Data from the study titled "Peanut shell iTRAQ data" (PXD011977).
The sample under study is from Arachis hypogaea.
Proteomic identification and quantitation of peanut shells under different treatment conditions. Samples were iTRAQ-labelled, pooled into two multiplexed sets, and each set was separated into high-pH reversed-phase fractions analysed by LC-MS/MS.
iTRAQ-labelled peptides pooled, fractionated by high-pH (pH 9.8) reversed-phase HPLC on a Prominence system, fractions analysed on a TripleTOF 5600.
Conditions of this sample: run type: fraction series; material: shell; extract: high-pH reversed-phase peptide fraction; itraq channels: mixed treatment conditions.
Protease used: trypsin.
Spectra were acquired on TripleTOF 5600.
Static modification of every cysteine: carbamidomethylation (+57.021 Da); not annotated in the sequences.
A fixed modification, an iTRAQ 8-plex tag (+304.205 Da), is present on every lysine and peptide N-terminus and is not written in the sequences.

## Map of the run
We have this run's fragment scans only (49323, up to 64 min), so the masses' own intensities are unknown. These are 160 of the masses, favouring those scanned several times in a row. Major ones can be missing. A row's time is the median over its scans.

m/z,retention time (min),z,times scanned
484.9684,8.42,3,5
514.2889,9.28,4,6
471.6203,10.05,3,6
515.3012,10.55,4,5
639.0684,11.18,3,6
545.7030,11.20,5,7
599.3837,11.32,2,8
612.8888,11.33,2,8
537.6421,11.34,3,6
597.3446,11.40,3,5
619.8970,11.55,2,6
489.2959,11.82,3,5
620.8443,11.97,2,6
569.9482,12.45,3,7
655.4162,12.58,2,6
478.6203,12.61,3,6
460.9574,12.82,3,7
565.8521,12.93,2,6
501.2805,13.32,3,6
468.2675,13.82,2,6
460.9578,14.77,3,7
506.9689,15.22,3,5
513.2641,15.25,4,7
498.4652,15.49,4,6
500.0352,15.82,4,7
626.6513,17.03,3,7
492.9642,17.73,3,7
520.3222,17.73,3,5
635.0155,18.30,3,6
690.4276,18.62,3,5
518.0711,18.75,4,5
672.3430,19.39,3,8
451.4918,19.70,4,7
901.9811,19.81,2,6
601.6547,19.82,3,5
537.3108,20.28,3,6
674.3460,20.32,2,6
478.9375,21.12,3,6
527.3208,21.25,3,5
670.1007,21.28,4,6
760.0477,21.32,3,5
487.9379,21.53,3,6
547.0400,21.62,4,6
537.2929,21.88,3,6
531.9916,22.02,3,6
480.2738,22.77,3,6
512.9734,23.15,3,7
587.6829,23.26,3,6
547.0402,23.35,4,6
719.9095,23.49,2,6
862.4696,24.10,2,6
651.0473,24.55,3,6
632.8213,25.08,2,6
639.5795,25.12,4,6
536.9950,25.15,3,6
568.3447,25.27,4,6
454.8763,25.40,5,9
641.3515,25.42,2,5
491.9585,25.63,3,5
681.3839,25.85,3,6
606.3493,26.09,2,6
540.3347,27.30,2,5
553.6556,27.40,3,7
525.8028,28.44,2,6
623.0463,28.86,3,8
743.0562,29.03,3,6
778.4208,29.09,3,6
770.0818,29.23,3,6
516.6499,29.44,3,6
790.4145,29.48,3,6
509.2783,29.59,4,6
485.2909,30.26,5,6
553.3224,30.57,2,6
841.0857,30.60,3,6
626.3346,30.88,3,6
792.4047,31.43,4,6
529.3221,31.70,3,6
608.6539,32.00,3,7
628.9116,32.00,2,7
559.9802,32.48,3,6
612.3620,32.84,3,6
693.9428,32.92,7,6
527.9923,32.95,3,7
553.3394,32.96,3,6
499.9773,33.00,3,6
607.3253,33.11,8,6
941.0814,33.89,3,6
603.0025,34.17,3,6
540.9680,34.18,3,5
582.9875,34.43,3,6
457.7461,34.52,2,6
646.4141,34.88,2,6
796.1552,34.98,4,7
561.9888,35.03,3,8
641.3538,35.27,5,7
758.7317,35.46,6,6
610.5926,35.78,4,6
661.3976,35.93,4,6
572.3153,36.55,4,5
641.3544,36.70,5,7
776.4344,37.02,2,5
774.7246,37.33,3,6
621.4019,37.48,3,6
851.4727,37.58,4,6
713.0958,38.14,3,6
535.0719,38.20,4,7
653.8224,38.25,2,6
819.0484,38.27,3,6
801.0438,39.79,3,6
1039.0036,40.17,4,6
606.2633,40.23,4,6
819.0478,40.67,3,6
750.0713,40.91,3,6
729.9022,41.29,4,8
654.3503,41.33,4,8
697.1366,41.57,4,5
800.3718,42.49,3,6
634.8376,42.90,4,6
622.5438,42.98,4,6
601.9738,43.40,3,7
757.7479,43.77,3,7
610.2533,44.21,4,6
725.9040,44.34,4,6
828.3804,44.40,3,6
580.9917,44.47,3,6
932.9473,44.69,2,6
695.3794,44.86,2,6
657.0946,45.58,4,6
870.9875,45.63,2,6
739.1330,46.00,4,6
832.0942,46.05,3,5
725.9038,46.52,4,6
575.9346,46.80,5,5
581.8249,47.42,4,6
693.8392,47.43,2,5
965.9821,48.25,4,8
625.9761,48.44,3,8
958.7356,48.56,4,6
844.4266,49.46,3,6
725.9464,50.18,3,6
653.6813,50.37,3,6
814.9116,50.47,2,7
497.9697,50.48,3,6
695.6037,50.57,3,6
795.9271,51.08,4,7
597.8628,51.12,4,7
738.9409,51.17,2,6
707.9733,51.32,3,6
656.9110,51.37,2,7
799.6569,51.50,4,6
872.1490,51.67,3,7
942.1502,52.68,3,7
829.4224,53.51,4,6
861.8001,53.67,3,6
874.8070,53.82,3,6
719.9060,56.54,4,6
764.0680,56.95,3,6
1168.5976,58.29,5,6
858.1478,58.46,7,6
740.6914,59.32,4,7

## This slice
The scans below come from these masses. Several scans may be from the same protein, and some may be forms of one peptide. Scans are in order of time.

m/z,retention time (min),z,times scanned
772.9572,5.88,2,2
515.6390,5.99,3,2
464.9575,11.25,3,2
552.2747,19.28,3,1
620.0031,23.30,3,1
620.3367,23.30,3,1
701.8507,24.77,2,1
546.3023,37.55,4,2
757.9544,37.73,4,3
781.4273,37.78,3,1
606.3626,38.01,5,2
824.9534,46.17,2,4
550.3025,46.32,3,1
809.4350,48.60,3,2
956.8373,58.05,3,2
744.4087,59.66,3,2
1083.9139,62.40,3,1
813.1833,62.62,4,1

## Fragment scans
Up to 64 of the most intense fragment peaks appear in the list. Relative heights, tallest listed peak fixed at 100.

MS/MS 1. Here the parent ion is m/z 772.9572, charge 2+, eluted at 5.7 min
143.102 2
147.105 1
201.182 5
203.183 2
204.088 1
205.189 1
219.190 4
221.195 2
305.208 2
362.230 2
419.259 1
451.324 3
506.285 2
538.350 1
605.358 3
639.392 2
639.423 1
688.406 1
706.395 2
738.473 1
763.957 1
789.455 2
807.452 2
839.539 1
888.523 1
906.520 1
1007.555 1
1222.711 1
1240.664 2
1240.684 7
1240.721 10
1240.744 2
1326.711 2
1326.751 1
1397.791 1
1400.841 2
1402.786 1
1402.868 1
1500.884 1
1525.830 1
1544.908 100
Call: GGSVTTVTSK (confident)
Protein: Cupin type-1 domain-containing protein (Ahy_B03g062349, A0A444ZU18)
Assignments:
143.102 2 unassigned
147.105 1 unassigned
201.182 5 unassigned
203.183 2 unassigned
204.088 1 unassigned
205.189 1 unassigned
219.190 4 unassigned
221.195 2 unassigned
305.208 2 unassigned
362.230 2 b1
419.259 1 b2
451.324 3 y1
506.285 2 b3
538.350 1 y2
605.358 3 b4
639.392 2 y3
639.423 1 unassigned
688.406 1 b5-H2O
706.395 2 b5
738.473 1 y4
763.957 1 parent-H2O(2+)
789.455 2 b6-H2O
807.452 2 b6
839.539 1 unassigned
888.523 1 b7-H2O
906.520 1 b7
1007.555 1 b8
1222.711 1 unassigned
1240.664 2 unassigned
1240.684 7 unassigned
1240.721 10 unassigned
1240.744 2 unassigned
1326.711 2 unassigned
1326.751 1 unassigned
1397.791 1 unassigned
1400.841 2 unassigned
1402.786 1 unassigned
1402.868 1 unassigned
1500.884 1 unassigned
1525.830 1 unassigned
1544.908 100 parent

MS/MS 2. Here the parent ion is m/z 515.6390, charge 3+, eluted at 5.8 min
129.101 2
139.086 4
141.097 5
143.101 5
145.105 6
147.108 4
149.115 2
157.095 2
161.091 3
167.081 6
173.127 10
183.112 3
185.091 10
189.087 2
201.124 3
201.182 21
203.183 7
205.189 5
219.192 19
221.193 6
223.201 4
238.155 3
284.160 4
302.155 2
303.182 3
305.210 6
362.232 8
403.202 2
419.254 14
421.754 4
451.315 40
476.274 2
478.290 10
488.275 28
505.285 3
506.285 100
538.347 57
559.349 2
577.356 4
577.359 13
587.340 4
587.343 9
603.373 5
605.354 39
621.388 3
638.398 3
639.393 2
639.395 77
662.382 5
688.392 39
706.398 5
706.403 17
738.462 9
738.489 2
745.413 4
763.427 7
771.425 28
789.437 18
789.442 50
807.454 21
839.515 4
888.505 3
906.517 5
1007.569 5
Same neutral mass as scan 1, in a different charge state and at about the same time. Shared peaks include scan 1's b5, b6, b7, b8, y1, y2, y3 and y4.
Call: GGSVTTVTSK (confident)
Protein: Cupin type-1 domain-containing protein (Ahy_B03g062349, A0A444ZU18)
Assignments:
129.101 2 unassigned
139.086 4 unassigned
141.097 5 unassigned
143.101 5 unassigned
145.105 6 unassigned
147.108 4 unassigned
149.115 2 unassigned
157.095 2 unassigned
161.091 3 internal-TS-CO
167.081 6 unassigned
173.127 10 internal-VT-CO
183.112 3 internal-VT-H2O
185.091 10 unassigned
189.087 2 internal-TS
201.124 3 internal-VT
201.182 21 unassigned
203.183 7 unassigned
205.189 5 unassigned
219.192 19 unassigned
221.193 6 unassigned
223.201 4 unassigned
238.155 3 unassigned
284.160 4 unassigned
302.155 2 unassigned
303.182 3 unassigned
305.210 6 cleaved tag
362.232 8 b1
403.202 2 unassigned
419.254 14 b2
421.754 4 unassigned
451.315 40 y1
476.274 2 unassigned
478.290 10 a3
488.275 28 b3-H2O
505.285 3 unassigned
506.285 100 b3
538.347 57 y2
559.349 2 unassigned
577.356 4 unassigned
577.359 13 a4
587.340 4 unassigned
587.343 9 b4-H2O
603.373 5 unassigned
605.354 39 b4
621.388 3 y3-H2O
638.398 3 unassigned
639.393 2 unassigned
639.395 77 y3
662.382 5 unassigned
688.392 39 b5-H2O
706.398 5 unassigned
706.403 17 b5
738.462 9 y4
738.489 2 unassigned
745.413 4 unassigned
763.427 7 unassigned
771.425 28 unassigned
789.437 18 unassigned
789.442 50 b6-H2O
807.454 21 b6
839.515 4 y5
888.505 3 b7-H2O
906.517 5 b7
1007.569 5 b8

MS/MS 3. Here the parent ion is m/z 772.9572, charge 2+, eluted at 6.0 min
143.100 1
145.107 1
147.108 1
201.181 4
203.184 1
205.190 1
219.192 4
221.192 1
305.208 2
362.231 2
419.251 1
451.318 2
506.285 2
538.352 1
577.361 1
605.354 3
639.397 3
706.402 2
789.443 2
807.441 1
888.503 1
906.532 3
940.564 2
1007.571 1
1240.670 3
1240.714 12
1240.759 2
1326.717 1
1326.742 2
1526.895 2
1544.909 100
The same precursor as scan 1 and at about the same time. The peaks in common include scan 1's b4, b5, b6, b7, b8, y1, y2 and y3.
Call: GGSVTTVTSK (confident)
Protein: Cupin type-1 domain-containing protein (Ahy_B03g062349, A0A444ZU18)
Assignments:
143.100 1 unassigned
145.107 1 unassigned
147.108 1 unassigned
201.181 4 unassigned
203.184 1 unassigned
205.190 1 unassigned
219.192 4 unassigned
221.192 1 unassigned
305.208 2 unassigned
362.231 2 b1
419.251 1 b2
451.318 2 y1
506.285 2 b3
538.352 1 y2
577.361 1 a4
605.354 3 b4
639.397 3 y3
706.402 2 b5
789.443 2 b6-H2O
807.441 1 b6
888.503 1 b7-H2O
906.532 3 b7
940.564 2 y6
1007.571 1 b8
1240.670 3 unassigned
1240.714 12 unassigned
1240.759 2 unassigned
1326.717 1 unassigned
1326.742 2 unassigned
1526.895 2 unassigned
1544.909 100 parent

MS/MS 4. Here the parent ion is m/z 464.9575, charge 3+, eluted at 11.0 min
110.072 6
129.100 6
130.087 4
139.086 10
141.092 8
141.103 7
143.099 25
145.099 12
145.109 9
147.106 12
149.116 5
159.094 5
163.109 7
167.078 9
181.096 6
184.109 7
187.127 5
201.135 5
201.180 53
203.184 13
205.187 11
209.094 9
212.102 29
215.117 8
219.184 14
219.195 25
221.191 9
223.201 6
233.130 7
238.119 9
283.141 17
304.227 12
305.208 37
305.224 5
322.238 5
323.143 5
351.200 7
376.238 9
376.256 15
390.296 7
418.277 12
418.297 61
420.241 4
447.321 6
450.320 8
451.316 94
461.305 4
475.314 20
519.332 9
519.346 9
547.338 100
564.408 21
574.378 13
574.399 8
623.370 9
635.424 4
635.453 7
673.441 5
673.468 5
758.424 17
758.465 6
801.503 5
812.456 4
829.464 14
Call: LEPNAIK (confident)
Protein: Cupin type-1 domain-containing protein (Ahy_B03g062349, A0A444ZU18)
Assignments:
110.072 6 unassigned
129.100 6 unassigned
130.087 4 unassigned
139.086 10 unassigned
141.092 8 unassigned
141.103 7 unassigned
143.099 25 unassigned
145.099 12 unassigned
145.109 9 unassigned
147.106 12 unassigned
149.116 5 unassigned
159.094 5 unassigned
163.109 7 unassigned
167.078 9 unassigned
181.096 6 unassigned
184.109 7 unassigned
187.127 5 unassigned
201.135 5 unassigned
201.180 53 unassigned
203.184 13 unassigned
205.187 11 unassigned
209.094 9 unassigned
212.102 29 unassigned
215.117 8 unassigned
219.184 14 unassigned
219.195 25 unassigned
221.191 9 unassigned
223.201 6 unassigned
233.130 7 unassigned
238.119 9 unassigned
283.141 17 internal-PNA
304.227 12 unassigned
305.208 37 unassigned
305.224 5 unassigned
322.238 5 unassigned
323.143 5 unassigned
351.200 7 unassigned
376.238 9 unassigned
376.256 15 unassigned
390.296 7 a1
418.277 12 unassigned
418.297 61 b1
420.241 4 unassigned
447.321 6 unassigned
450.320 8 unassigned
451.316 94 y1
461.305 4 unassigned
475.314 20 unassigned
519.332 9 unassigned
519.346 9 a2
547.338 100 b2
564.408 21 y2
574.378 13 unassigned
574.399 8 unassigned
623.370 9 unassigned
635.424 4 unassigned
635.453 7 unassigned
673.441 5 unassigned
673.468 5 unassigned
758.424 17 b4
758.465 6 unassigned
801.503 5 unassigned
812.456 4 b5-NH3
829.464 14 b5

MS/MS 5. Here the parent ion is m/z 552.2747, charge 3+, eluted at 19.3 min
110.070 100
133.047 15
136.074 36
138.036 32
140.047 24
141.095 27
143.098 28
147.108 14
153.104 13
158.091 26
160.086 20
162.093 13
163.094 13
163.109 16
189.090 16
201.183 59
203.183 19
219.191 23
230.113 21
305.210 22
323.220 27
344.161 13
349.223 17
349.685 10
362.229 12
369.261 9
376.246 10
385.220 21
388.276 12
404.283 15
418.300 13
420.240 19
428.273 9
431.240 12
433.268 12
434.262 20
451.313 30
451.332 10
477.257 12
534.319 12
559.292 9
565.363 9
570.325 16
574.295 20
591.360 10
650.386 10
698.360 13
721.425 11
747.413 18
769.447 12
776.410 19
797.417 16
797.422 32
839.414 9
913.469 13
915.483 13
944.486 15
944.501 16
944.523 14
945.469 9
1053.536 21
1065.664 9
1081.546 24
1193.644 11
Call: no peptide assigned

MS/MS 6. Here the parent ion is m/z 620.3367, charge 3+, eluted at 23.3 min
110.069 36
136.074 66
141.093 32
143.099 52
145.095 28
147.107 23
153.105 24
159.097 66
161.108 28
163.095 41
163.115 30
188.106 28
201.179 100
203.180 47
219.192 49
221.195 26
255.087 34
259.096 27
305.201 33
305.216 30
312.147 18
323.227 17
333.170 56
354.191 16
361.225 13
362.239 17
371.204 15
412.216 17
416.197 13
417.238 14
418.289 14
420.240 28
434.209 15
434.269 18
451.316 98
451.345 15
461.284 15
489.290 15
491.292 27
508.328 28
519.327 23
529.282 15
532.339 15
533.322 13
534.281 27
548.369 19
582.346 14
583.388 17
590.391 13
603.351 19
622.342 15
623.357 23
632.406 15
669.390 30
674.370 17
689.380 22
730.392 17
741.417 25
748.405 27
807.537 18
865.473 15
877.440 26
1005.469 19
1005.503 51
Call: WEQEQIASMK at M+1 (confident)
Protein: ABC transporter domain-containing protein (Ahy_B03g068566, A0A445AAB0)
Assignments:
110.069 36 unassigned
136.074 66 unassigned
141.093 32 unassigned
143.099 52 unassigned
145.095 28 unassigned
147.107 23 unassigned
153.105 24 unassigned
159.097 66 unassigned
161.108 28 unassigned
163.095 41 unassigned
163.115 30 unassigned
188.106 28 unassigned
201.179 100 unassigned
203.180 47 unassigned
219.192 49 unassigned
221.195 26 unassigned
255.087 34 unassigned
259.096 27 unassigned
305.201 33 unassigned
305.216 30 unassigned
312.147 18 unassigned
323.227 17 unassigned
333.170 56 unassigned
354.191 16 unassigned
361.225 13 unassigned
362.239 17 unassigned
371.204 15 unassigned
412.216 17 unassigned
416.197 13 unassigned
417.238 14 unassigned
418.289 14 unassigned
420.240 28 unassigned
434.209 15 unassigned
434.269 18 unassigned
451.316 98 y1
451.345 15 unassigned
461.284 15 unassigned
489.290 15 unassigned
491.292 27 b1
508.328 28 unassigned
519.327 23 unassigned
529.282 15 unassigned
532.339 15 unassigned
533.322 13 unassigned
534.281 27 unassigned
548.369 19 unassigned
582.346 14 unassigned
583.388 17 unassigned
590.391 13 unassigned
603.351 19 unassigned
622.342 15 unassigned
623.357 23 unassigned
632.406 15 unassigned
669.390 30 y3
674.370 17 unassigned
689.380 22 unassigned
730.392 17 b3-H2O
741.417 25 unassigned
748.405 27 b3
807.537 18 unassigned
865.473 15 unassigned
877.440 26 b4
1005.469 19 unassigned
1005.503 51 b5

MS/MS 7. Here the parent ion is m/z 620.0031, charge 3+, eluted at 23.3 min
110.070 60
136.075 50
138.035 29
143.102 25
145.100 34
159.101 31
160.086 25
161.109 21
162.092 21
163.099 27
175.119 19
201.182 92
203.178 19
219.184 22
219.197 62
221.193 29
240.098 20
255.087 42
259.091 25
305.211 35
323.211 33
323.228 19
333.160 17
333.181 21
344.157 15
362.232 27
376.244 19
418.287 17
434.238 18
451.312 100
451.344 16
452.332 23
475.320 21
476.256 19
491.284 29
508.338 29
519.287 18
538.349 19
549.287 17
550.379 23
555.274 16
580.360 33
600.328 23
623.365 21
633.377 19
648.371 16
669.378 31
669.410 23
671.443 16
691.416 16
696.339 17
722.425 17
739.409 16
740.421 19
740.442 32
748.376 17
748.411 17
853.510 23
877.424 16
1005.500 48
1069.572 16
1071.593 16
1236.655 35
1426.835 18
Call: WEQEQIASMK (confident)
Protein: ABC transporter domain-containing protein (Ahy_B03g068566, A0A445AAB0)
Assignments:
110.070 60 unassigned
136.075 50 unassigned
138.035 29 unassigned
143.102 25 unassigned
145.100 34 unassigned
159.101 31 unassigned
160.086 25 unassigned
161.109 21 unassigned
162.092 21 unassigned
163.099 27 unassigned
175.119 19 unassigned
201.182 92 unassigned
203.178 19 unassigned
219.184 22 unassigned
219.197 62 unassigned
221.193 29 unassigned
240.098 20 unassigned
255.087 42 unassigned
259.091 25 unassigned
305.211 35 cleaved tag
323.211 33 unassigned
323.228 19 unassigned
333.160 17 unassigned
333.181 21 unassigned
344.157 15 unassigned
362.232 27 unassigned
376.244 19 unassigned
418.287 17 unassigned
434.238 18 unassigned
451.312 100 y1
451.344 16 unassigned
452.332 23 unassigned
475.320 21 unassigned
476.256 19 unassigned
491.284 29 b1
508.338 29 unassigned
519.287 18 unassigned
538.349 19 unassigned
549.287 17 unassigned
550.379 23 unassigned
555.274 16 unassigned
580.360 33 unassigned
600.328 23 unassigned
623.365 21 unassigned
633.377 19 unassigned
648.371 16 unassigned
669.378 31 y3
669.410 23 unassigned
671.443 16 unassigned
691.416 16 unassigned
696.339 17 unassigned
722.425 17 y4-H2O
739.409 16 unassigned
740.421 19 y4
740.442 32 unassigned
748.376 17 b3
748.411 17 unassigned
853.510 23 y5
877.424 16 b4
1005.500 48 b5
1069.572 16 unassigned
1071.593 16 unassigned
1236.655 35 unassigned
1426.835 18 unassigned

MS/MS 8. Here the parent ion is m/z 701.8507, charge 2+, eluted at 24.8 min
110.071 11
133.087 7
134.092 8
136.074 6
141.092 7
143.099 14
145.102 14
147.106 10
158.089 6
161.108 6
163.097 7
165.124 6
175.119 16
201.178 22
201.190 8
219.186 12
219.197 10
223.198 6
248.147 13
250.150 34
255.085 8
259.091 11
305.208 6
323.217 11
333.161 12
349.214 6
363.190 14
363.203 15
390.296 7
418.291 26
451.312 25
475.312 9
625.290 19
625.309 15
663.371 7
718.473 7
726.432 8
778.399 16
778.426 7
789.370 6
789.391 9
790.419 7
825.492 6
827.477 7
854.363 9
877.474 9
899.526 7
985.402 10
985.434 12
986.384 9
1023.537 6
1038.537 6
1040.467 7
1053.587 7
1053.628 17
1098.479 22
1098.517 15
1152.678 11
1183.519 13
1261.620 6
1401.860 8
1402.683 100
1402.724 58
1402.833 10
Call: IMNDFDTSR (confident)
Protein: EF-hand domain-containing protein (Ahy_A07g037291, A0A445CID3)
Assignments:
110.071 11 unassigned
133.087 7 unassigned
134.092 8 unassigned
136.074 6 unassigned
141.092 7 unassigned
143.099 14 unassigned
145.102 14 unassigned
147.106 10 unassigned
158.089 6 unassigned
161.108 6 unassigned
163.097 7 unassigned
165.124 6 unassigned
175.119 16 y1
201.178 22 unassigned
201.190 8 unassigned
219.186 12 unassigned
219.197 10 unassigned
223.198 6 unassigned
248.147 13 unassigned
250.150 34 unassigned
255.085 8 unassigned
259.091 11 unassigned
305.208 6 unassigned
323.217 11 unassigned
333.161 12 unassigned
349.214 6 unassigned
363.190 14 unassigned
363.203 15 y3
390.296 7 a1
418.291 26 b1
451.312 25 unassigned
475.312 9 unassigned
625.290 19 y5
625.309 15 unassigned
663.371 7 b3
718.473 7 unassigned
726.432 8 unassigned
778.399 16 b4
778.426 7 unassigned
789.370 6 unassigned
789.391 9 unassigned
790.419 7 unassigned
825.492 6 unassigned
827.477 7 unassigned
854.363 9 y7
877.474 9 unassigned
899.526 7 unassigned
985.402 10 y8
985.434 12 unassigned
986.384 9 unassigned
1023.537 6 unassigned
1038.537 6 unassigned
1040.467 7 unassigned
1053.587 7 unassigned
1053.628 17 unassigned
1098.479 22 unassigned
1098.517 15 unassigned
1152.678 11 unassigned
1183.519 13 unassigned
1261.620 6 unassigned
1401.860 8 unassigned
1402.683 100 parent
1402.724 58 unassigned
1402.833 10 unassigned

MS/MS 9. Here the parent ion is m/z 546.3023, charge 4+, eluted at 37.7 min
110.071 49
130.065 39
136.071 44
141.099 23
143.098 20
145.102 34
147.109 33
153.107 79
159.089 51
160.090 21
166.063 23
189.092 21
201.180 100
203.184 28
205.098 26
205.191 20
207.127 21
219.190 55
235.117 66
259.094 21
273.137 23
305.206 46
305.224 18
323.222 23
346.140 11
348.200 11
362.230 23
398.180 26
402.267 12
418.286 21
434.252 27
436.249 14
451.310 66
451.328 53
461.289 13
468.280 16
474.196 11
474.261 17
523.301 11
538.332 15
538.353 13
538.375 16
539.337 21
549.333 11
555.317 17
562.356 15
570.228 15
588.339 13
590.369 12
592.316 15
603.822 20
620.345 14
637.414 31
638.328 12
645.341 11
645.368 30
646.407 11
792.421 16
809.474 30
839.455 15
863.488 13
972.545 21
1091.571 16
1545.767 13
Call: PWGFALPHYGDVSK (confident)
Protein: Cupin type-1 domain-containing protein (Ahy_B03g062349, A0A444ZU18)
Assignments:
110.071 49 Imm-H
130.065 39 unassigned
136.071 44 unassigned
141.099 23 unassigned
143.098 20 unassigned
145.102 34 unassigned
147.109 33 unassigned
153.107 79 unassigned
159.089 51 unassigned
160.090 21 unassigned
166.063 23 unassigned
189.092 21 unassigned
201.180 100 unassigned
203.184 28 unassigned
205.098 26 unassigned
205.191 20 unassigned
207.127 21 unassigned
219.190 55 unassigned
235.117 66 unassigned
259.094 21 unassigned
273.137 23 unassigned
305.206 46 unassigned
305.224 18 unassigned
323.222 23 unassigned
346.140 11 unassigned
348.200 11 internal-LPH
362.230 23 unassigned
398.180 26 internal-PHY
402.267 12 b1
418.286 21 unassigned
434.252 27 unassigned
436.249 14 unassigned
451.310 66 y1
451.328 53 unassigned
461.289 13 unassigned
468.280 16 unassigned
474.196 11 unassigned
474.261 17 unassigned
523.301 11 unassigned
538.332 15 unassigned
538.353 13 y2
538.375 16 unassigned
539.337 21 unassigned
549.333 11 unassigned
555.317 17 unassigned
562.356 15 unassigned
570.228 15 internal-PHYGD
588.339 13 b2
590.369 12 unassigned
592.316 15 unassigned
603.822 20 y8(2+)
620.345 14 unassigned
637.414 31 y3
638.328 12 unassigned
645.341 11 unassigned
645.368 30 b3
646.407 11 unassigned
792.421 16 b4
809.474 30 y5
839.455 15 unassigned
863.488 13 b5
972.545 21 y6
1091.571 16 y7-H2O
1545.767 13 b11

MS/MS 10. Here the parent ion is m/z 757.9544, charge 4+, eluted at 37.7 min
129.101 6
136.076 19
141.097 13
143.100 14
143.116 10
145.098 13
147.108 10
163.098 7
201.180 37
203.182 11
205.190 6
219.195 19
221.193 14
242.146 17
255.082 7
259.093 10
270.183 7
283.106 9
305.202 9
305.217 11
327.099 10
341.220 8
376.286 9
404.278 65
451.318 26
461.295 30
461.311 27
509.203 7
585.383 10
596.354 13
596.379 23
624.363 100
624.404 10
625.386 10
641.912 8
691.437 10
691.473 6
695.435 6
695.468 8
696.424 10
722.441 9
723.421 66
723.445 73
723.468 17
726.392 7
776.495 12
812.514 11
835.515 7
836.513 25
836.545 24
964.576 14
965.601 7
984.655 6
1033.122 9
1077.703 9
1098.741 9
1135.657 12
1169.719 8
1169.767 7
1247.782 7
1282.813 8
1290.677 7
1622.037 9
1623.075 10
Call: VGYVIQGNN(+0.98)GVAGIVLANTKK (leaning); else VGYVIQGN(+0.98)NGVAGIVLANTKK (doubtful); else VGYVIQGNNGVAGIVLANTKK at M+1 (doubtful)
Either deamidation, or the instrument picked a heavier isotope.
Protein: Cupin type-1 domain-containing protein (Ahy_B03g062349, A0A444ZU18)
Assignments for the first candidate:
129.101 6 unassigned
136.076 19 Imm-Y
141.097 13 unassigned
143.100 14 unassigned
143.116 10 unassigned
145.098 13 unassigned
147.108 10 unassigned
163.098 7 unassigned
201.180 37 unassigned
203.182 11 unassigned
205.190 6 unassigned
219.195 19 unassigned
221.193 14 unassigned
242.146 17 unassigned
255.082 7 unassigned
259.093 10 unassigned
270.183 7 internal-GIV
283.106 9 unassigned
305.202 9 unassigned
305.217 11 unassigned
327.099 10 unassigned
341.220 8 internal-VIQ
376.286 9 a1
404.278 65 b1
451.318 26 y1
461.295 30 b2
461.311 27 y7(3+)
509.203 7 unassigned
585.383 10 y5(2+)
596.354 13 unassigned
596.379 23 a3
624.363 100 b3
624.404 10 unassigned
625.386 10 unassigned
641.912 8 y6(2+)
691.437 10 unassigned
691.473 6 unassigned
695.435 6 a4
695.468 8 unassigned
696.424 10 unassigned
722.441 9 unassigned
723.421 66 unassigned
723.445 73 b4
723.468 17 unassigned
726.392 7 unassigned
776.495 12 y9(2+)
812.514 11 unassigned
835.515 7 unassigned
836.513 25 b5
836.545 24 unassigned
964.576 14 b6
965.601 7 unassigned
984.655 6 y3
1033.122 9 y15(2+)
1077.703 9 unassigned
1098.741 9 unassigned
1135.657 12 b8
1169.719 8 unassigned
1169.767 7 y5
1247.782 7 unassigned
1282.813 8 y6
1290.677 7 b10-NH3
1622.037 9 unassigned
1623.075 10 unassigned

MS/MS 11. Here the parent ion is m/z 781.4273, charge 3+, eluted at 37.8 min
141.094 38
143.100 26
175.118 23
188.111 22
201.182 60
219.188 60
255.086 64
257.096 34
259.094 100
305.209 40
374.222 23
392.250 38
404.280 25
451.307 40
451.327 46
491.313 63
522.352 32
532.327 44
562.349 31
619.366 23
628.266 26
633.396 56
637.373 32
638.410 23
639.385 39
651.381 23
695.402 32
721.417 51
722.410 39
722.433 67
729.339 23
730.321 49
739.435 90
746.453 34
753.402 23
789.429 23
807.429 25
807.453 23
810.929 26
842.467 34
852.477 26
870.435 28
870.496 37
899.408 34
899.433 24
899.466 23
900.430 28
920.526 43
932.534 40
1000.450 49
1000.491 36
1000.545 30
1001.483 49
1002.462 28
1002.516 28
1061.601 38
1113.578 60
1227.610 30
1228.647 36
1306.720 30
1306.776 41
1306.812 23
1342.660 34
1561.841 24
Call: NSITSLEDSAANLAEAK (fairly confident)
Protein: non-specific serine/threonine protein kinase (Ahy_A08g040292, A0A445BYT9)
Assignments:
141.094 38 unassigned
143.100 26 unassigned
175.118 23 unassigned
188.111 22 unassigned
201.182 60 unassigned
219.188 60 unassigned
255.086 64 unassigned
257.096 34 unassigned
259.094 100 unassigned
305.209 40 cleaved tag
374.222 23 unassigned
392.250 38 unassigned
404.280 25 unassigned
451.307 40 y1
451.327 46 unassigned
491.313 63 unassigned
522.352 32 y2
532.327 44 unassigned
562.349 31 unassigned
619.366 23 b3
628.266 26 unassigned
633.396 56 y3-H2O
637.373 32 unassigned
638.410 23 unassigned
639.385 39 unassigned
651.381 23 unassigned
695.402 32 unassigned
721.417 51 unassigned
722.410 39 unassigned
722.433 67 y4
729.339 23 unassigned
730.321 49 unassigned
739.435 90 unassigned
746.453 34 unassigned
753.402 23 unassigned
789.429 23 b5-H2O
807.429 25 unassigned
807.453 23 b5
810.929 26 unassigned
842.467 34 unassigned
852.477 26 unassigned
870.435 28 unassigned
870.496 37 unassigned
899.408 34 unassigned
899.433 24 unassigned
899.466 23 unassigned
900.430 28 unassigned
920.526 43 b6
932.534 40 y6-NH3
1000.450 49 unassigned
1000.491 36 unassigned
1000.545 30 unassigned
1001.483 49 unassigned
1002.462 28 unassigned
1002.516 28 unassigned
1061.601 38 unassigned
1113.578 60 unassigned
1227.610 30 unassigned
1228.647 36 unassigned
1306.720 30 unassigned
1306.776 41 unassigned
1306.812 23 unassigned
1342.660 34 unassigned
1561.841 24 unassigned

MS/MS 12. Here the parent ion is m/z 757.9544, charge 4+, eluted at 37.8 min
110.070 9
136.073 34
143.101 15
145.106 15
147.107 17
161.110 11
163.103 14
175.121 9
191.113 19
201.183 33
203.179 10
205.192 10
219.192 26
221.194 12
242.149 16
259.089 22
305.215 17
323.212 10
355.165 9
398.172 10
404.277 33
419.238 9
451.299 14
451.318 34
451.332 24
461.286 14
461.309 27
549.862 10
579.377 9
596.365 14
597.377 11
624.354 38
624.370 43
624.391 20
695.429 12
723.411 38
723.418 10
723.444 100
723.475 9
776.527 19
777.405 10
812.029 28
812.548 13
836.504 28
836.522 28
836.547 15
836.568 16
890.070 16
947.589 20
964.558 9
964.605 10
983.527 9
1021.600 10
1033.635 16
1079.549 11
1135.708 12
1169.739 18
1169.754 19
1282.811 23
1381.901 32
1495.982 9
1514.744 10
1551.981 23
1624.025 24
Call: VGYVIQGNN(+0.98)GVAGIVLANTKK (fairly confident); else VGYVIQGNNGVAGIVLANTKK at M+1 (doubtful)
Either deamidation, or the instrument picked a heavier isotope.
Protein: Cupin type-1 domain-containing protein (Ahy_B03g062349, A0A444ZU18)
Assignments for the first candidate:
110.070 9 unassigned
136.073 34 Imm-Y
143.101 15 unassigned
145.106 15 unassigned
147.107 17 unassigned
161.110 11 unassigned
163.103 14 unassigned
175.121 9 unassigned
191.113 19 unassigned
201.183 33 unassigned
203.179 10 unassigned
205.192 10 unassigned
219.192 26 unassigned
221.194 12 unassigned
242.149 16 internal-IQ
259.089 22 unassigned
305.215 17 cleaved tag
323.212 10 unassigned
355.165 9 unassigned
398.172 10 unassigned
404.277 33 b1
419.238 9 unassigned
451.299 14 unassigned
451.318 34 y1
451.332 24 unassigned
461.286 14 unassigned
461.309 27 b2
549.862 10 y4(2+)
579.377 9 unassigned
596.365 14 a3
597.377 11 unassigned
624.354 38 unassigned
624.370 43 b3
624.391 20 unassigned
695.429 12 unassigned
723.411 38 unassigned
723.418 10 unassigned
723.444 100 b4
723.475 9 unassigned
776.527 19 unassigned
777.405 10 unassigned
812.029 28 y10(2+)
812.548 13 unassigned
836.504 28 unassigned
836.522 28 b5
836.547 15 unassigned
836.568 16 unassigned
890.070 16 y12(2+)
947.589 20 y13(2+)
964.558 9 b6
964.605 10 unassigned
983.527 9 unassigned
1021.600 10 b7
1033.635 16 unassigned
1079.549 11 unassigned
1135.708 12 unassigned
1169.739 18 y5
1169.754 19 unassigned
1282.811 23 y6
1381.901 32 y7
1495.982 9 unassigned
1514.744 10 unassigned
1551.981 23 y9
1624.025 24 unassigned

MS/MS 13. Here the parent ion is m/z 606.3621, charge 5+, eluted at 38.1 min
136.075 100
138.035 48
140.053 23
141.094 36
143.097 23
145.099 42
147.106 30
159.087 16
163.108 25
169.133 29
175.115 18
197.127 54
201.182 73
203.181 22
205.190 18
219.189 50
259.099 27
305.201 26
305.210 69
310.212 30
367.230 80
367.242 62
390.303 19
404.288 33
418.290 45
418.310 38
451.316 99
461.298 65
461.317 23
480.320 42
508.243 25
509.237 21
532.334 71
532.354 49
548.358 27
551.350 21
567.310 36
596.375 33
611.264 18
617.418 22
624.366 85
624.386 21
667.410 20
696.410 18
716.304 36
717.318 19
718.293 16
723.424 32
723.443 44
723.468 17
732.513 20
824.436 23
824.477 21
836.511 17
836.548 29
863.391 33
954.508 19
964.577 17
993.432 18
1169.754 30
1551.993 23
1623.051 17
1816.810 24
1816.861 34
Against scan 12, this peptide measures about 1.01 Da lighter. Shared peaks include that scan's b2, b3, b4, b5, b6, y1, y5 and y9.
Call: VGYVIQGNNGVAGIVLANTKK (confident)
Protein: Cupin type-1 domain-containing protein (Ahy_B03g062349, A0A444ZU18)
Assignments:
136.075 100 Imm-Y
138.035 48 unassigned
140.053 23 unassigned
141.094 36 unassigned
143.097 23 unassigned
145.099 42 unassigned
147.106 30 unassigned
159.087 16 unassigned
163.108 25 unassigned
169.133 29 unassigned
175.115 18 unassigned
197.127 54 unassigned
201.182 73 unassigned
203.181 22 unassigned
205.190 18 unassigned
219.189 50 unassigned
259.099 27 unassigned
305.201 26 unassigned
305.210 69 unassigned
310.212 30 unassigned
367.230 80 unassigned
367.242 62 unassigned
390.303 19 unassigned
404.288 33 b1
418.290 45 unassigned
418.310 38 unassigned
451.316 99 y1
461.298 65 b2
461.317 23 unassigned
480.320 42 unassigned
508.243 25 unassigned
509.237 21 unassigned
532.334 71 unassigned
532.354 49 unassigned
548.358 27 unassigned
551.350 21 unassigned
567.310 36 unassigned
596.375 33 a3
611.264 18 unassigned
617.418 22 unassigned
624.366 85 b3
624.386 21 unassigned
667.410 20 unassigned
696.410 18 unassigned
716.304 36 unassigned
717.318 19 unassigned
718.293 16 unassigned
723.424 32 unassigned
723.443 44 b4
723.468 17 unassigned
732.513 20 unassigned
824.436 23 unassigned
824.477 21 unassigned
836.511 17 b5
836.548 29 unassigned
863.391 33 unassigned
954.508 19 unassigned
964.577 17 b6
993.432 18 unassigned
1169.754 30 y5
1551.993 23 y9
1623.051 17 y10
1816.810 24 unassigned
1816.861 34 unassigned

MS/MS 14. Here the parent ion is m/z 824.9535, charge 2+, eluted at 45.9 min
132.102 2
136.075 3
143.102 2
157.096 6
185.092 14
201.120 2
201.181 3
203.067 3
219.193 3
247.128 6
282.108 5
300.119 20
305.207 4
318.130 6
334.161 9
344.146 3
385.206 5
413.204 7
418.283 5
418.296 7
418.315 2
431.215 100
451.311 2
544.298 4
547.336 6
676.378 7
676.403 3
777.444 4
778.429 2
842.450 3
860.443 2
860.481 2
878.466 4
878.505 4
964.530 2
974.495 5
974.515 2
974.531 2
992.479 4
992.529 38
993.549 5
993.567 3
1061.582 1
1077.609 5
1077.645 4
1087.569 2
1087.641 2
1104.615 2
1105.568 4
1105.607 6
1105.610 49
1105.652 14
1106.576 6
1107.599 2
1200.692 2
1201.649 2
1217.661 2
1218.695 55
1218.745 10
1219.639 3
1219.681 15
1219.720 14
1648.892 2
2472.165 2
Call: IEETTNLIPSDI (confident)
Protein: Cupin type-1 domain-containing protein (Ahy_B03g062349, A0A444ZU18)
Assignments:
132.102 2 y1
136.075 3 unassigned
143.102 2 unassigned
157.096 6 internal-PS-CO
185.092 14 internal-PS
201.120 2 unassigned
201.181 3 unassigned
203.067 3 internal-SD
219.193 3 unassigned
247.128 6 y2
282.108 5 internal-PSD-H2O
300.119 20 internal-PSD
305.207 4 unassigned
318.130 6 unassigned
334.161 9 y3
344.146 3 unassigned
385.206 5 unassigned
413.204 7 y4-H2O
418.283 5 unassigned
418.296 7 b1
418.315 2 unassigned
431.215 100 y4
451.311 2 unassigned
544.298 4 y5
547.336 6 b2
676.378 7 b3
676.403 3 unassigned
777.444 4 b4
778.429 2 unassigned
842.450 3 unassigned
860.443 2 unassigned
860.481 2 b5-H2O
878.466 4 b5
878.505 4 unassigned
964.530 2 a6
974.495 5 unassigned
974.515 2 b6-H2O
974.531 2 unassigned
992.479 4 unassigned
992.529 38 b6
993.549 5 unassigned
993.567 3 unassigned
1061.582 1 unassigned
1077.609 5 a7
1077.645 4 unassigned
1087.569 2 unassigned
1087.641 2 unassigned
1104.615 2 unassigned
1105.568 4 unassigned
1105.607 6 b7
1105.610 49 unassigned
1105.652 14 unassigned
1106.576 6 unassigned
1107.599 2 unassigned
1200.692 2 b8-H2O
1201.649 2 b8-NH3
1217.661 2 unassigned
1218.695 55 b8
1218.745 10 unassigned
1219.639 3 unassigned
1219.681 15 unassigned
1219.720 14 unassigned
1648.892 2 parent
2472.165 2 unassigned

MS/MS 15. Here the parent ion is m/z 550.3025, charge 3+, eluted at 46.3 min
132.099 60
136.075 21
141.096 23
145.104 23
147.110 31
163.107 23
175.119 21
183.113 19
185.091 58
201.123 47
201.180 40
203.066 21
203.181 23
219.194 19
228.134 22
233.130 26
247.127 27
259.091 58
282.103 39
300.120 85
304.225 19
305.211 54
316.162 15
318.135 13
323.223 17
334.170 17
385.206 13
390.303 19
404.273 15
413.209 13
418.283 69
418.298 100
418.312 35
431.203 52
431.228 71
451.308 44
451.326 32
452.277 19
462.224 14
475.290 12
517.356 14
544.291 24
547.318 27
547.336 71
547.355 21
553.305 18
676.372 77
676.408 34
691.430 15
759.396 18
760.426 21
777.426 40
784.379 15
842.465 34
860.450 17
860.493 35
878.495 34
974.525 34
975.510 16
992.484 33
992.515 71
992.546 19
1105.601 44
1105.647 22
The same neutral mass as scan 14, at another charge and at about the same time. The peaks in common include scan 14's b2, b3, b4, b6, b7, y1, y2 and y5.
Call: IEETTNLIPSDI (confident)
Protein: Cupin type-1 domain-containing protein (Ahy_B03g062349, A0A444ZU18)
Assignments:
132.099 60 y1
136.075 21 unassigned
141.096 23 unassigned
145.104 23 unassigned
147.110 31 unassigned
163.107 23 unassigned
175.119 21 unassigned
183.113 19 unassigned
185.091 58 unassigned
201.123 47 unassigned
201.180 40 unassigned
203.066 21 unassigned
203.181 23 unassigned
219.194 19 unassigned
228.134 22 unassigned
233.130 26 unassigned
247.127 27 y2
259.091 58 unassigned
282.103 39 unassigned
300.120 85 internal-PSD
304.225 19 unassigned
305.211 54 cleaved tag
316.162 15 unassigned
318.135 13 unassigned
323.223 17 unassigned
334.170 17 unassigned
385.206 13 unassigned
390.303 19 a1
404.273 15 unassigned
413.209 13 unassigned
418.283 69 unassigned
418.298 100 b1
418.312 35 unassigned
431.203 52 unassigned
431.228 71 unassigned
451.308 44 unassigned
451.326 32 unassigned
452.277 19 unassigned
462.224 14 unassigned
475.290 12 unassigned
517.356 14 unassigned
544.291 24 y5
547.318 27 unassigned
547.336 71 b2
547.355 21 unassigned
553.305 18 unassigned
676.372 77 b3
676.408 34 unassigned
691.430 15 unassigned
759.396 18 unassigned
760.426 21 unassigned
777.426 40 b4
784.379 15 unassigned
842.465 34 unassigned
860.450 17 unassigned
860.493 35 unassigned
878.495 34 unassigned
974.525 34 unassigned
975.510 16 unassigned
992.484 33 unassigned
992.515 71 b6
992.546 19 unassigned
1105.601 44 b7
1105.647 22 unassigned

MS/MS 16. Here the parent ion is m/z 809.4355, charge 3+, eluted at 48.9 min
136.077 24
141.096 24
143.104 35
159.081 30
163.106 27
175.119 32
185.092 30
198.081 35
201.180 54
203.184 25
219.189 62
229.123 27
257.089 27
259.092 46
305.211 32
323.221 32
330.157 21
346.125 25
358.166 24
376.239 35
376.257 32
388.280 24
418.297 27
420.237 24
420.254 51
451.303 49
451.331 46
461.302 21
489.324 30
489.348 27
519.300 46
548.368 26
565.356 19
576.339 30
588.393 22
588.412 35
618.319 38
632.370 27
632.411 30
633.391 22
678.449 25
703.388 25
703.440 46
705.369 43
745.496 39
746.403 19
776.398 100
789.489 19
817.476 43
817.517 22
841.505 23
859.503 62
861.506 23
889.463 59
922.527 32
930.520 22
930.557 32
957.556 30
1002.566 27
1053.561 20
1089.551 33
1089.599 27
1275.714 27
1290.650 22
Call: DVLLNFQNSSLLASASEGVR at M+2 (tentative); else DVLLNFQN(+0.98)SSLLASASEGVR at M+1 (doubtful); else DVLLNFQ(+0.98)NSSLLASASEGVR at M+1 (doubtful)
Either deamidation, or the instrument picked a heavier isotope.
Protein: Uncharacterized protein (Ahy_A01g001738, A0A445EP90)
Assignments for the first candidate:
136.077 24 unassigned
141.096 24 unassigned
143.104 35 unassigned
159.081 30 unassigned
163.106 27 unassigned
175.119 32 y1
185.092 30 unassigned
198.081 35 unassigned
201.180 54 unassigned
203.184 25 unassigned
219.189 62 unassigned
229.123 27 unassigned
257.089 27 unassigned
259.092 46 unassigned
305.211 32 cleaved tag
323.221 32 unassigned
330.157 21 unassigned
346.125 25 unassigned
358.166 24 unassigned
376.239 35 unassigned
376.257 32 unassigned
388.280 24 unassigned
418.297 27 unassigned
420.237 24 b1
420.254 51 unassigned
451.303 49 unassigned
451.331 46 unassigned
461.302 21 unassigned
489.324 30 unassigned
489.348 27 unassigned
519.300 46 b2
548.368 26 unassigned
565.356 19 unassigned
576.339 30 unassigned
588.393 22 unassigned
588.412 35 unassigned
618.319 38 y6
632.370 27 unassigned
632.411 30 unassigned
633.391 22 unassigned
678.449 25 unassigned
703.388 25 unassigned
703.440 46 unassigned
705.369 43 unassigned
745.496 39 unassigned
746.403 19 unassigned
776.398 100 y8
789.489 19 unassigned
817.476 43 unassigned
817.517 22 unassigned
841.505 23 b5-H2O
859.503 62 b5
861.506 23 unassigned
889.463 59 y9
922.527 32 unassigned
930.520 22 unassigned
930.557 32 unassigned
957.556 30 unassigned
1002.566 27 y10
1053.561 20 unassigned
1089.551 33 unassigned
1089.599 27 y11
1275.714 27 unassigned
1290.650 22 y13

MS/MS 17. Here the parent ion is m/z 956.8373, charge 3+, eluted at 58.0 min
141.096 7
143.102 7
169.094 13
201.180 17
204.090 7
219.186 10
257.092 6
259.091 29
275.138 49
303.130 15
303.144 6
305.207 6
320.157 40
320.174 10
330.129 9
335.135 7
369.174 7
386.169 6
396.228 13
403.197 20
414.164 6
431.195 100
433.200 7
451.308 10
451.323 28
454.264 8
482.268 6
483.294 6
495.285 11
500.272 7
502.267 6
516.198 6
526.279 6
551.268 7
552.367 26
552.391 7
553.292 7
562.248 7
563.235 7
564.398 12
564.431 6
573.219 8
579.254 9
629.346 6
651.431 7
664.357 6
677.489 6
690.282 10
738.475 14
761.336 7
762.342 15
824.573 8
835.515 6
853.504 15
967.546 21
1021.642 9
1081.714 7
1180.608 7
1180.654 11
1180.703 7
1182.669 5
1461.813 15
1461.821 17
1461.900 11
Call: none found

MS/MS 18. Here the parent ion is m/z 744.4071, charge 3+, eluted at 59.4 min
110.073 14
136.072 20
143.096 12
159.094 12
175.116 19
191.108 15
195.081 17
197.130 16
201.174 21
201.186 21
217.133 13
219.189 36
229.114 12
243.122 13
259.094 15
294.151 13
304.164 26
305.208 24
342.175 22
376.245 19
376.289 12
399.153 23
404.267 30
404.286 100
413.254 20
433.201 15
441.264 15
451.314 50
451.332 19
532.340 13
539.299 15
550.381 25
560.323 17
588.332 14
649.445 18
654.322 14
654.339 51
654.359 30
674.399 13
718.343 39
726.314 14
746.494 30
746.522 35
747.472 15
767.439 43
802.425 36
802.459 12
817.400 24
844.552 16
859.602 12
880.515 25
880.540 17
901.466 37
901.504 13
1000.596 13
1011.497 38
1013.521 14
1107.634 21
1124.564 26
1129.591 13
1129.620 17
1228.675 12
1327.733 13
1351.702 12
Call: AYDILVQIGHVLGDEER (confident)
Protein: Uncharacterized protein (Ahy_A01g001738, A0A445EP90)
Assignments:
110.073 14 Imm-H
136.072 20 unassigned
143.096 12 unassigned
159.094 12 unassigned
175.116 19 y1
191.108 15 unassigned
195.081 17 unassigned
197.130 16 unassigned
201.174 21 unassigned
201.186 21 unassigned
217.133 13 unassigned
219.189 36 unassigned
229.114 12 unassigned
243.122 13 unassigned
259.094 15 unassigned
294.151 13 unassigned
304.164 26 y2
305.208 24 unassigned
342.175 22 unassigned
376.245 19 b1
376.289 12 unassigned
399.153 23 unassigned
404.267 30 unassigned
404.286 100 unassigned
413.254 20 unassigned
433.201 15 y3
441.264 15 unassigned
451.314 50 unassigned
451.332 19 unassigned
532.340 13 unassigned
539.299 15 unassigned
550.381 25 unassigned
560.323 17 unassigned
588.332 14 unassigned
649.445 18 unassigned
654.322 14 unassigned
654.339 51 b3
654.359 30 unassigned
674.399 13 unassigned
718.343 39 y6
726.314 14 unassigned
746.494 30 unassigned
746.522 35 unassigned
747.472 15 unassigned
767.439 43 b4
802.425 36 unassigned
802.459 12 unassigned
817.400 24 y7
844.552 16 unassigned
859.602 12 unassigned
880.515 25 b5
880.540 17 unassigned
901.466 37 unassigned
901.504 13 unassigned
1000.596 13 unassigned
1011.497 38 y9
1013.521 14 unassigned
1107.634 21 b7
1124.564 26 y10
1129.591 13 unassigned
1129.620 17 unassigned
1228.675 12 unassigned
1327.733 13 unassigned
1351.702 12 y12

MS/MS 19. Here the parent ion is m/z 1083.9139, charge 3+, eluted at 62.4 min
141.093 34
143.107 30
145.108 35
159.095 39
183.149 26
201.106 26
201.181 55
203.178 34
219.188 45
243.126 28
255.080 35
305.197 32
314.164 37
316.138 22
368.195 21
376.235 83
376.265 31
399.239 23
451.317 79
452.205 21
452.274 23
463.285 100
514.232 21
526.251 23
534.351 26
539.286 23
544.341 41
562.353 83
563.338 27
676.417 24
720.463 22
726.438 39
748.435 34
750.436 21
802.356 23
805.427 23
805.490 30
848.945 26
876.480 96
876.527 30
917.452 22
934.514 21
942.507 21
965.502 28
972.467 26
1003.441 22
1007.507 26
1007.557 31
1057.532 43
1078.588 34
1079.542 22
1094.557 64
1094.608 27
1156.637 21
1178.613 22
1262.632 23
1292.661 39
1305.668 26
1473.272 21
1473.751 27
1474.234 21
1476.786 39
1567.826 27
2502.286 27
Call: ASVWGAMSPIIQEVALNVDSEFQK and a sodium ion in place of a proton (+21.982 Da), position not fixed by the fragments (fairly confident)
Protein: Cupin type-1 domain-containing protein (Ahy_B03g062349, A0A444ZU18)
Assignments:
141.093 34 unassigned
143.107 30 unassigned
145.108 35 unassigned
159.095 39 Imm-W
183.149 26 unassigned
201.106 26 unassigned
201.181 55 unassigned
203.178 34 unassigned
219.188 45 unassigned
243.126 28 unassigned
255.080 35 unassigned
305.197 32 unassigned
314.164 37 unassigned
316.138 22 unassigned
368.195 21 unassigned
376.235 83 unassigned
376.265 31 unassigned
399.239 23 unassigned
451.317 79 y1
452.205 21 unassigned
452.274 23 unassigned
463.285 100 b2
514.232 21 unassigned
526.251 23 unassigned
534.351 26 a3
539.286 23 unassigned
544.341 41 b3-H2O
562.353 83 b3
563.338 27 unassigned
676.417 24 unassigned
720.463 22 unassigned
726.438 39 y3
748.435 34 b4
750.436 21 unassigned
802.356 23 unassigned
805.427 23 unassigned
805.490 30 unassigned
848.945 26 unassigned
876.480 96 b6
876.527 30 unassigned
917.452 22 unassigned
934.514 21 unassigned
942.507 21 y5
965.502 28 unassigned
972.467 26 unassigned
1003.441 22 unassigned
1007.507 26 unassigned
1007.557 31 unassigned
1057.532 43 unassigned
1078.588 34 y16(2+)
1079.542 22 y6
1094.557 64 b8
1094.608 27 unassigned
1156.637 21 unassigned
1178.613 22 y7
1262.632 23 unassigned
1292.661 39 y8
1305.668 26 unassigned
1473.272 21 unassigned
1473.751 27 unassigned
1474.234 21 unassigned
1476.786 39 y10
1567.826 27 unassigned
2502.286 27 y20

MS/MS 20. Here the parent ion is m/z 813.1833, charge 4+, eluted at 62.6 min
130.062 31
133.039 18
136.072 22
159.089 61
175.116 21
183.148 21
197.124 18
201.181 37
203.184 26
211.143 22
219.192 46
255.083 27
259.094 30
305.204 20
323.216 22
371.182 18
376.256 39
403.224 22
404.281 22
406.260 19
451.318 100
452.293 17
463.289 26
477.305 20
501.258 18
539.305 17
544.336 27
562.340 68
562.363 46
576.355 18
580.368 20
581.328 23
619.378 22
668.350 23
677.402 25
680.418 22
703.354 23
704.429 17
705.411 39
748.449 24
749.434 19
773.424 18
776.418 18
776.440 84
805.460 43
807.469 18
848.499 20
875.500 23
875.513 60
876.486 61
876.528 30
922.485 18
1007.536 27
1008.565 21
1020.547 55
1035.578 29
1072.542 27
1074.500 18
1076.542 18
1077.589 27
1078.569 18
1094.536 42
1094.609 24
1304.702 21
Call: ASVWGAMSPIIQEVALNVDSEFQK and a sodium ion in place of a proton (+21.982 Da), position not fixed by the fragments (tentative)
Protein: Cupin type-1 domain-containing protein (Ahy_B03g062349, A0A444ZU18), if the peptide is right
Assignments:
130.062 31 unassigned
133.039 18 unassigned
136.072 22 unassigned
159.089 61 unassigned
175.116 21 unassigned
183.148 21 unassigned
197.124 18 unassigned
201.181 37 unassigned
203.184 26 unassigned
211.143 22 unassigned
219.192 46 unassigned
255.083 27 unassigned
259.094 30 unassigned
305.204 20 unassigned
323.216 22 unassigned
371.182 18 unassigned
376.256 39 b1
403.224 22 unassigned
404.281 22 unassigned
406.260 19 unassigned
451.318 100 y1
452.293 17 unassigned
463.289 26 b2
477.305 20 unassigned
501.258 18 unassigned
539.305 17 unassigned
544.336 27 b3-H2O
562.340 68 b3
562.363 46 unassigned
576.355 18 unassigned
580.368 20 unassigned
581.328 23 internal-PIIQE
619.378 22 unassigned
668.350 23 unassigned
677.402 25 unassigned
680.418 22 unassigned
703.354 23 y9(2+)
704.429 17 unassigned
705.411 39 unassigned
748.449 24 unassigned
749.434 19 unassigned
773.424 18 unassigned
776.418 18 unassigned
776.440 84 unassigned
805.460 43 b5
807.469 18 unassigned
848.499 20 a6
875.500 23 unassigned
875.513 60 unassigned
876.486 61 b6
876.528 30 unassigned
922.485 18 unassigned
1007.536 27 b7
1008.565 21 unassigned
1020.547 55 unassigned
1035.578 29 unassigned
1072.542 27 unassigned
1074.500 18 unassigned
1076.542 18 b8-H2O
1077.589 27 unassigned
1078.569 18 y16(2+)
1094.536 42 unassigned
1094.609 24 unassigned
1304.702 21 b10

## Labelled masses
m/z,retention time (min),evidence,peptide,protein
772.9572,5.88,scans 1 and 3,GGSVTTVTSK,Cupin type-1 domain-containing protein (A0A444ZU18)
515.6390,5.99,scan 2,GGSVTTVTSK,Cupin type-1 domain-containing protein (A0A444ZU18)
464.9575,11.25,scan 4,LEPNAIK,Cupin type-1 domain-containing protein (A0A444ZU18)
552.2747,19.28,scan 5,unlabelled,-
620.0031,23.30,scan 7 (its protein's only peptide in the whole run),WEQEQIASMK,ABC transporter domain-containing protein (A0A445AAB0) (rests on one peptide)
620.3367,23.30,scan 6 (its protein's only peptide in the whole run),WEQEQIASMK at M+1,ABC transporter domain-containing protein (A0A445AAB0) (rests on one peptide)
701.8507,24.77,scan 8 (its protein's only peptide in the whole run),IMNDFDTSR,EF-hand domain-containing protein (A0A445CID3) (rests on one peptide)
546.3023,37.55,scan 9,PWGFALPHYGDVSK,Cupin type-1 domain-containing protein (A0A444ZU18)
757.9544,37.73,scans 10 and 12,VGYVIQGNN(+0.98)GVAGIVLANTKK,Cupin type-1 domain-containing protein (A0A444ZU18)
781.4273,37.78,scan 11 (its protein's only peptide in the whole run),NSITSLEDSAANLAEAK,non-specific serine/threonine protein kinase (A0A445BYT9) (rests on one peptide)
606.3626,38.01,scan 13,VGYVIQGNNGVAGIVLANTKK,Cupin type-1 domain-containing protein (A0A444ZU18)
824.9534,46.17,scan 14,IEETTNLIPSDI,Cupin type-1 domain-containing protein (A0A444ZU18)
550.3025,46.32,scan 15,IEETTNLIPSDI,Cupin type-1 domain-containing protein (A0A444ZU18)
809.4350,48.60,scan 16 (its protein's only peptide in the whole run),DVLLNFQNSSLLASASEGVR at M+2 (uncertain),Uncharacterized protein (A0A445EP90) (rests on one peptide)
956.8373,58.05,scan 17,unlabelled,-
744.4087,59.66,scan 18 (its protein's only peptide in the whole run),AYDILVQIGHVLGDEER,Uncharacterized protein (A0A445EP90) (rests on one peptide)
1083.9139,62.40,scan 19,ASVWGAMSPIIQEVALNVDSEFQK + a sodium ion in place of a proton (+21.982 Da) (site open),Cupin type-1 domain-containing protein (A0A444ZU18)
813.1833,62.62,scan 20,"ASVWGAMSPIIQEVALNVDSEFQK, carrying a sodium ion in place of a proton (+21.982 Da) at an undetermined site (only a guess)","Cupin type-1 domain-containing protein (A0A444ZU18), if the peptide is right"

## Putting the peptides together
- Scans 1, 2, 3, 4, 9, 10, 12, 13, 14, 15 and 19: 6 peptides of Cupin type-1 domain-containing protein (Ahy_B03g062349, A0A444ZU18). These scans cover residues 43-77, 205-214, 231-237, 317-340 and 346-357 of its 357 residues. Scan 20 may belong here too.
- Scans 16 and 18: 2 peptides of Uncharacterized protein (Ahy_A01g001738, A0A445EP90). These scans cover residues 178-197 and 853-869 of its 1286 residues.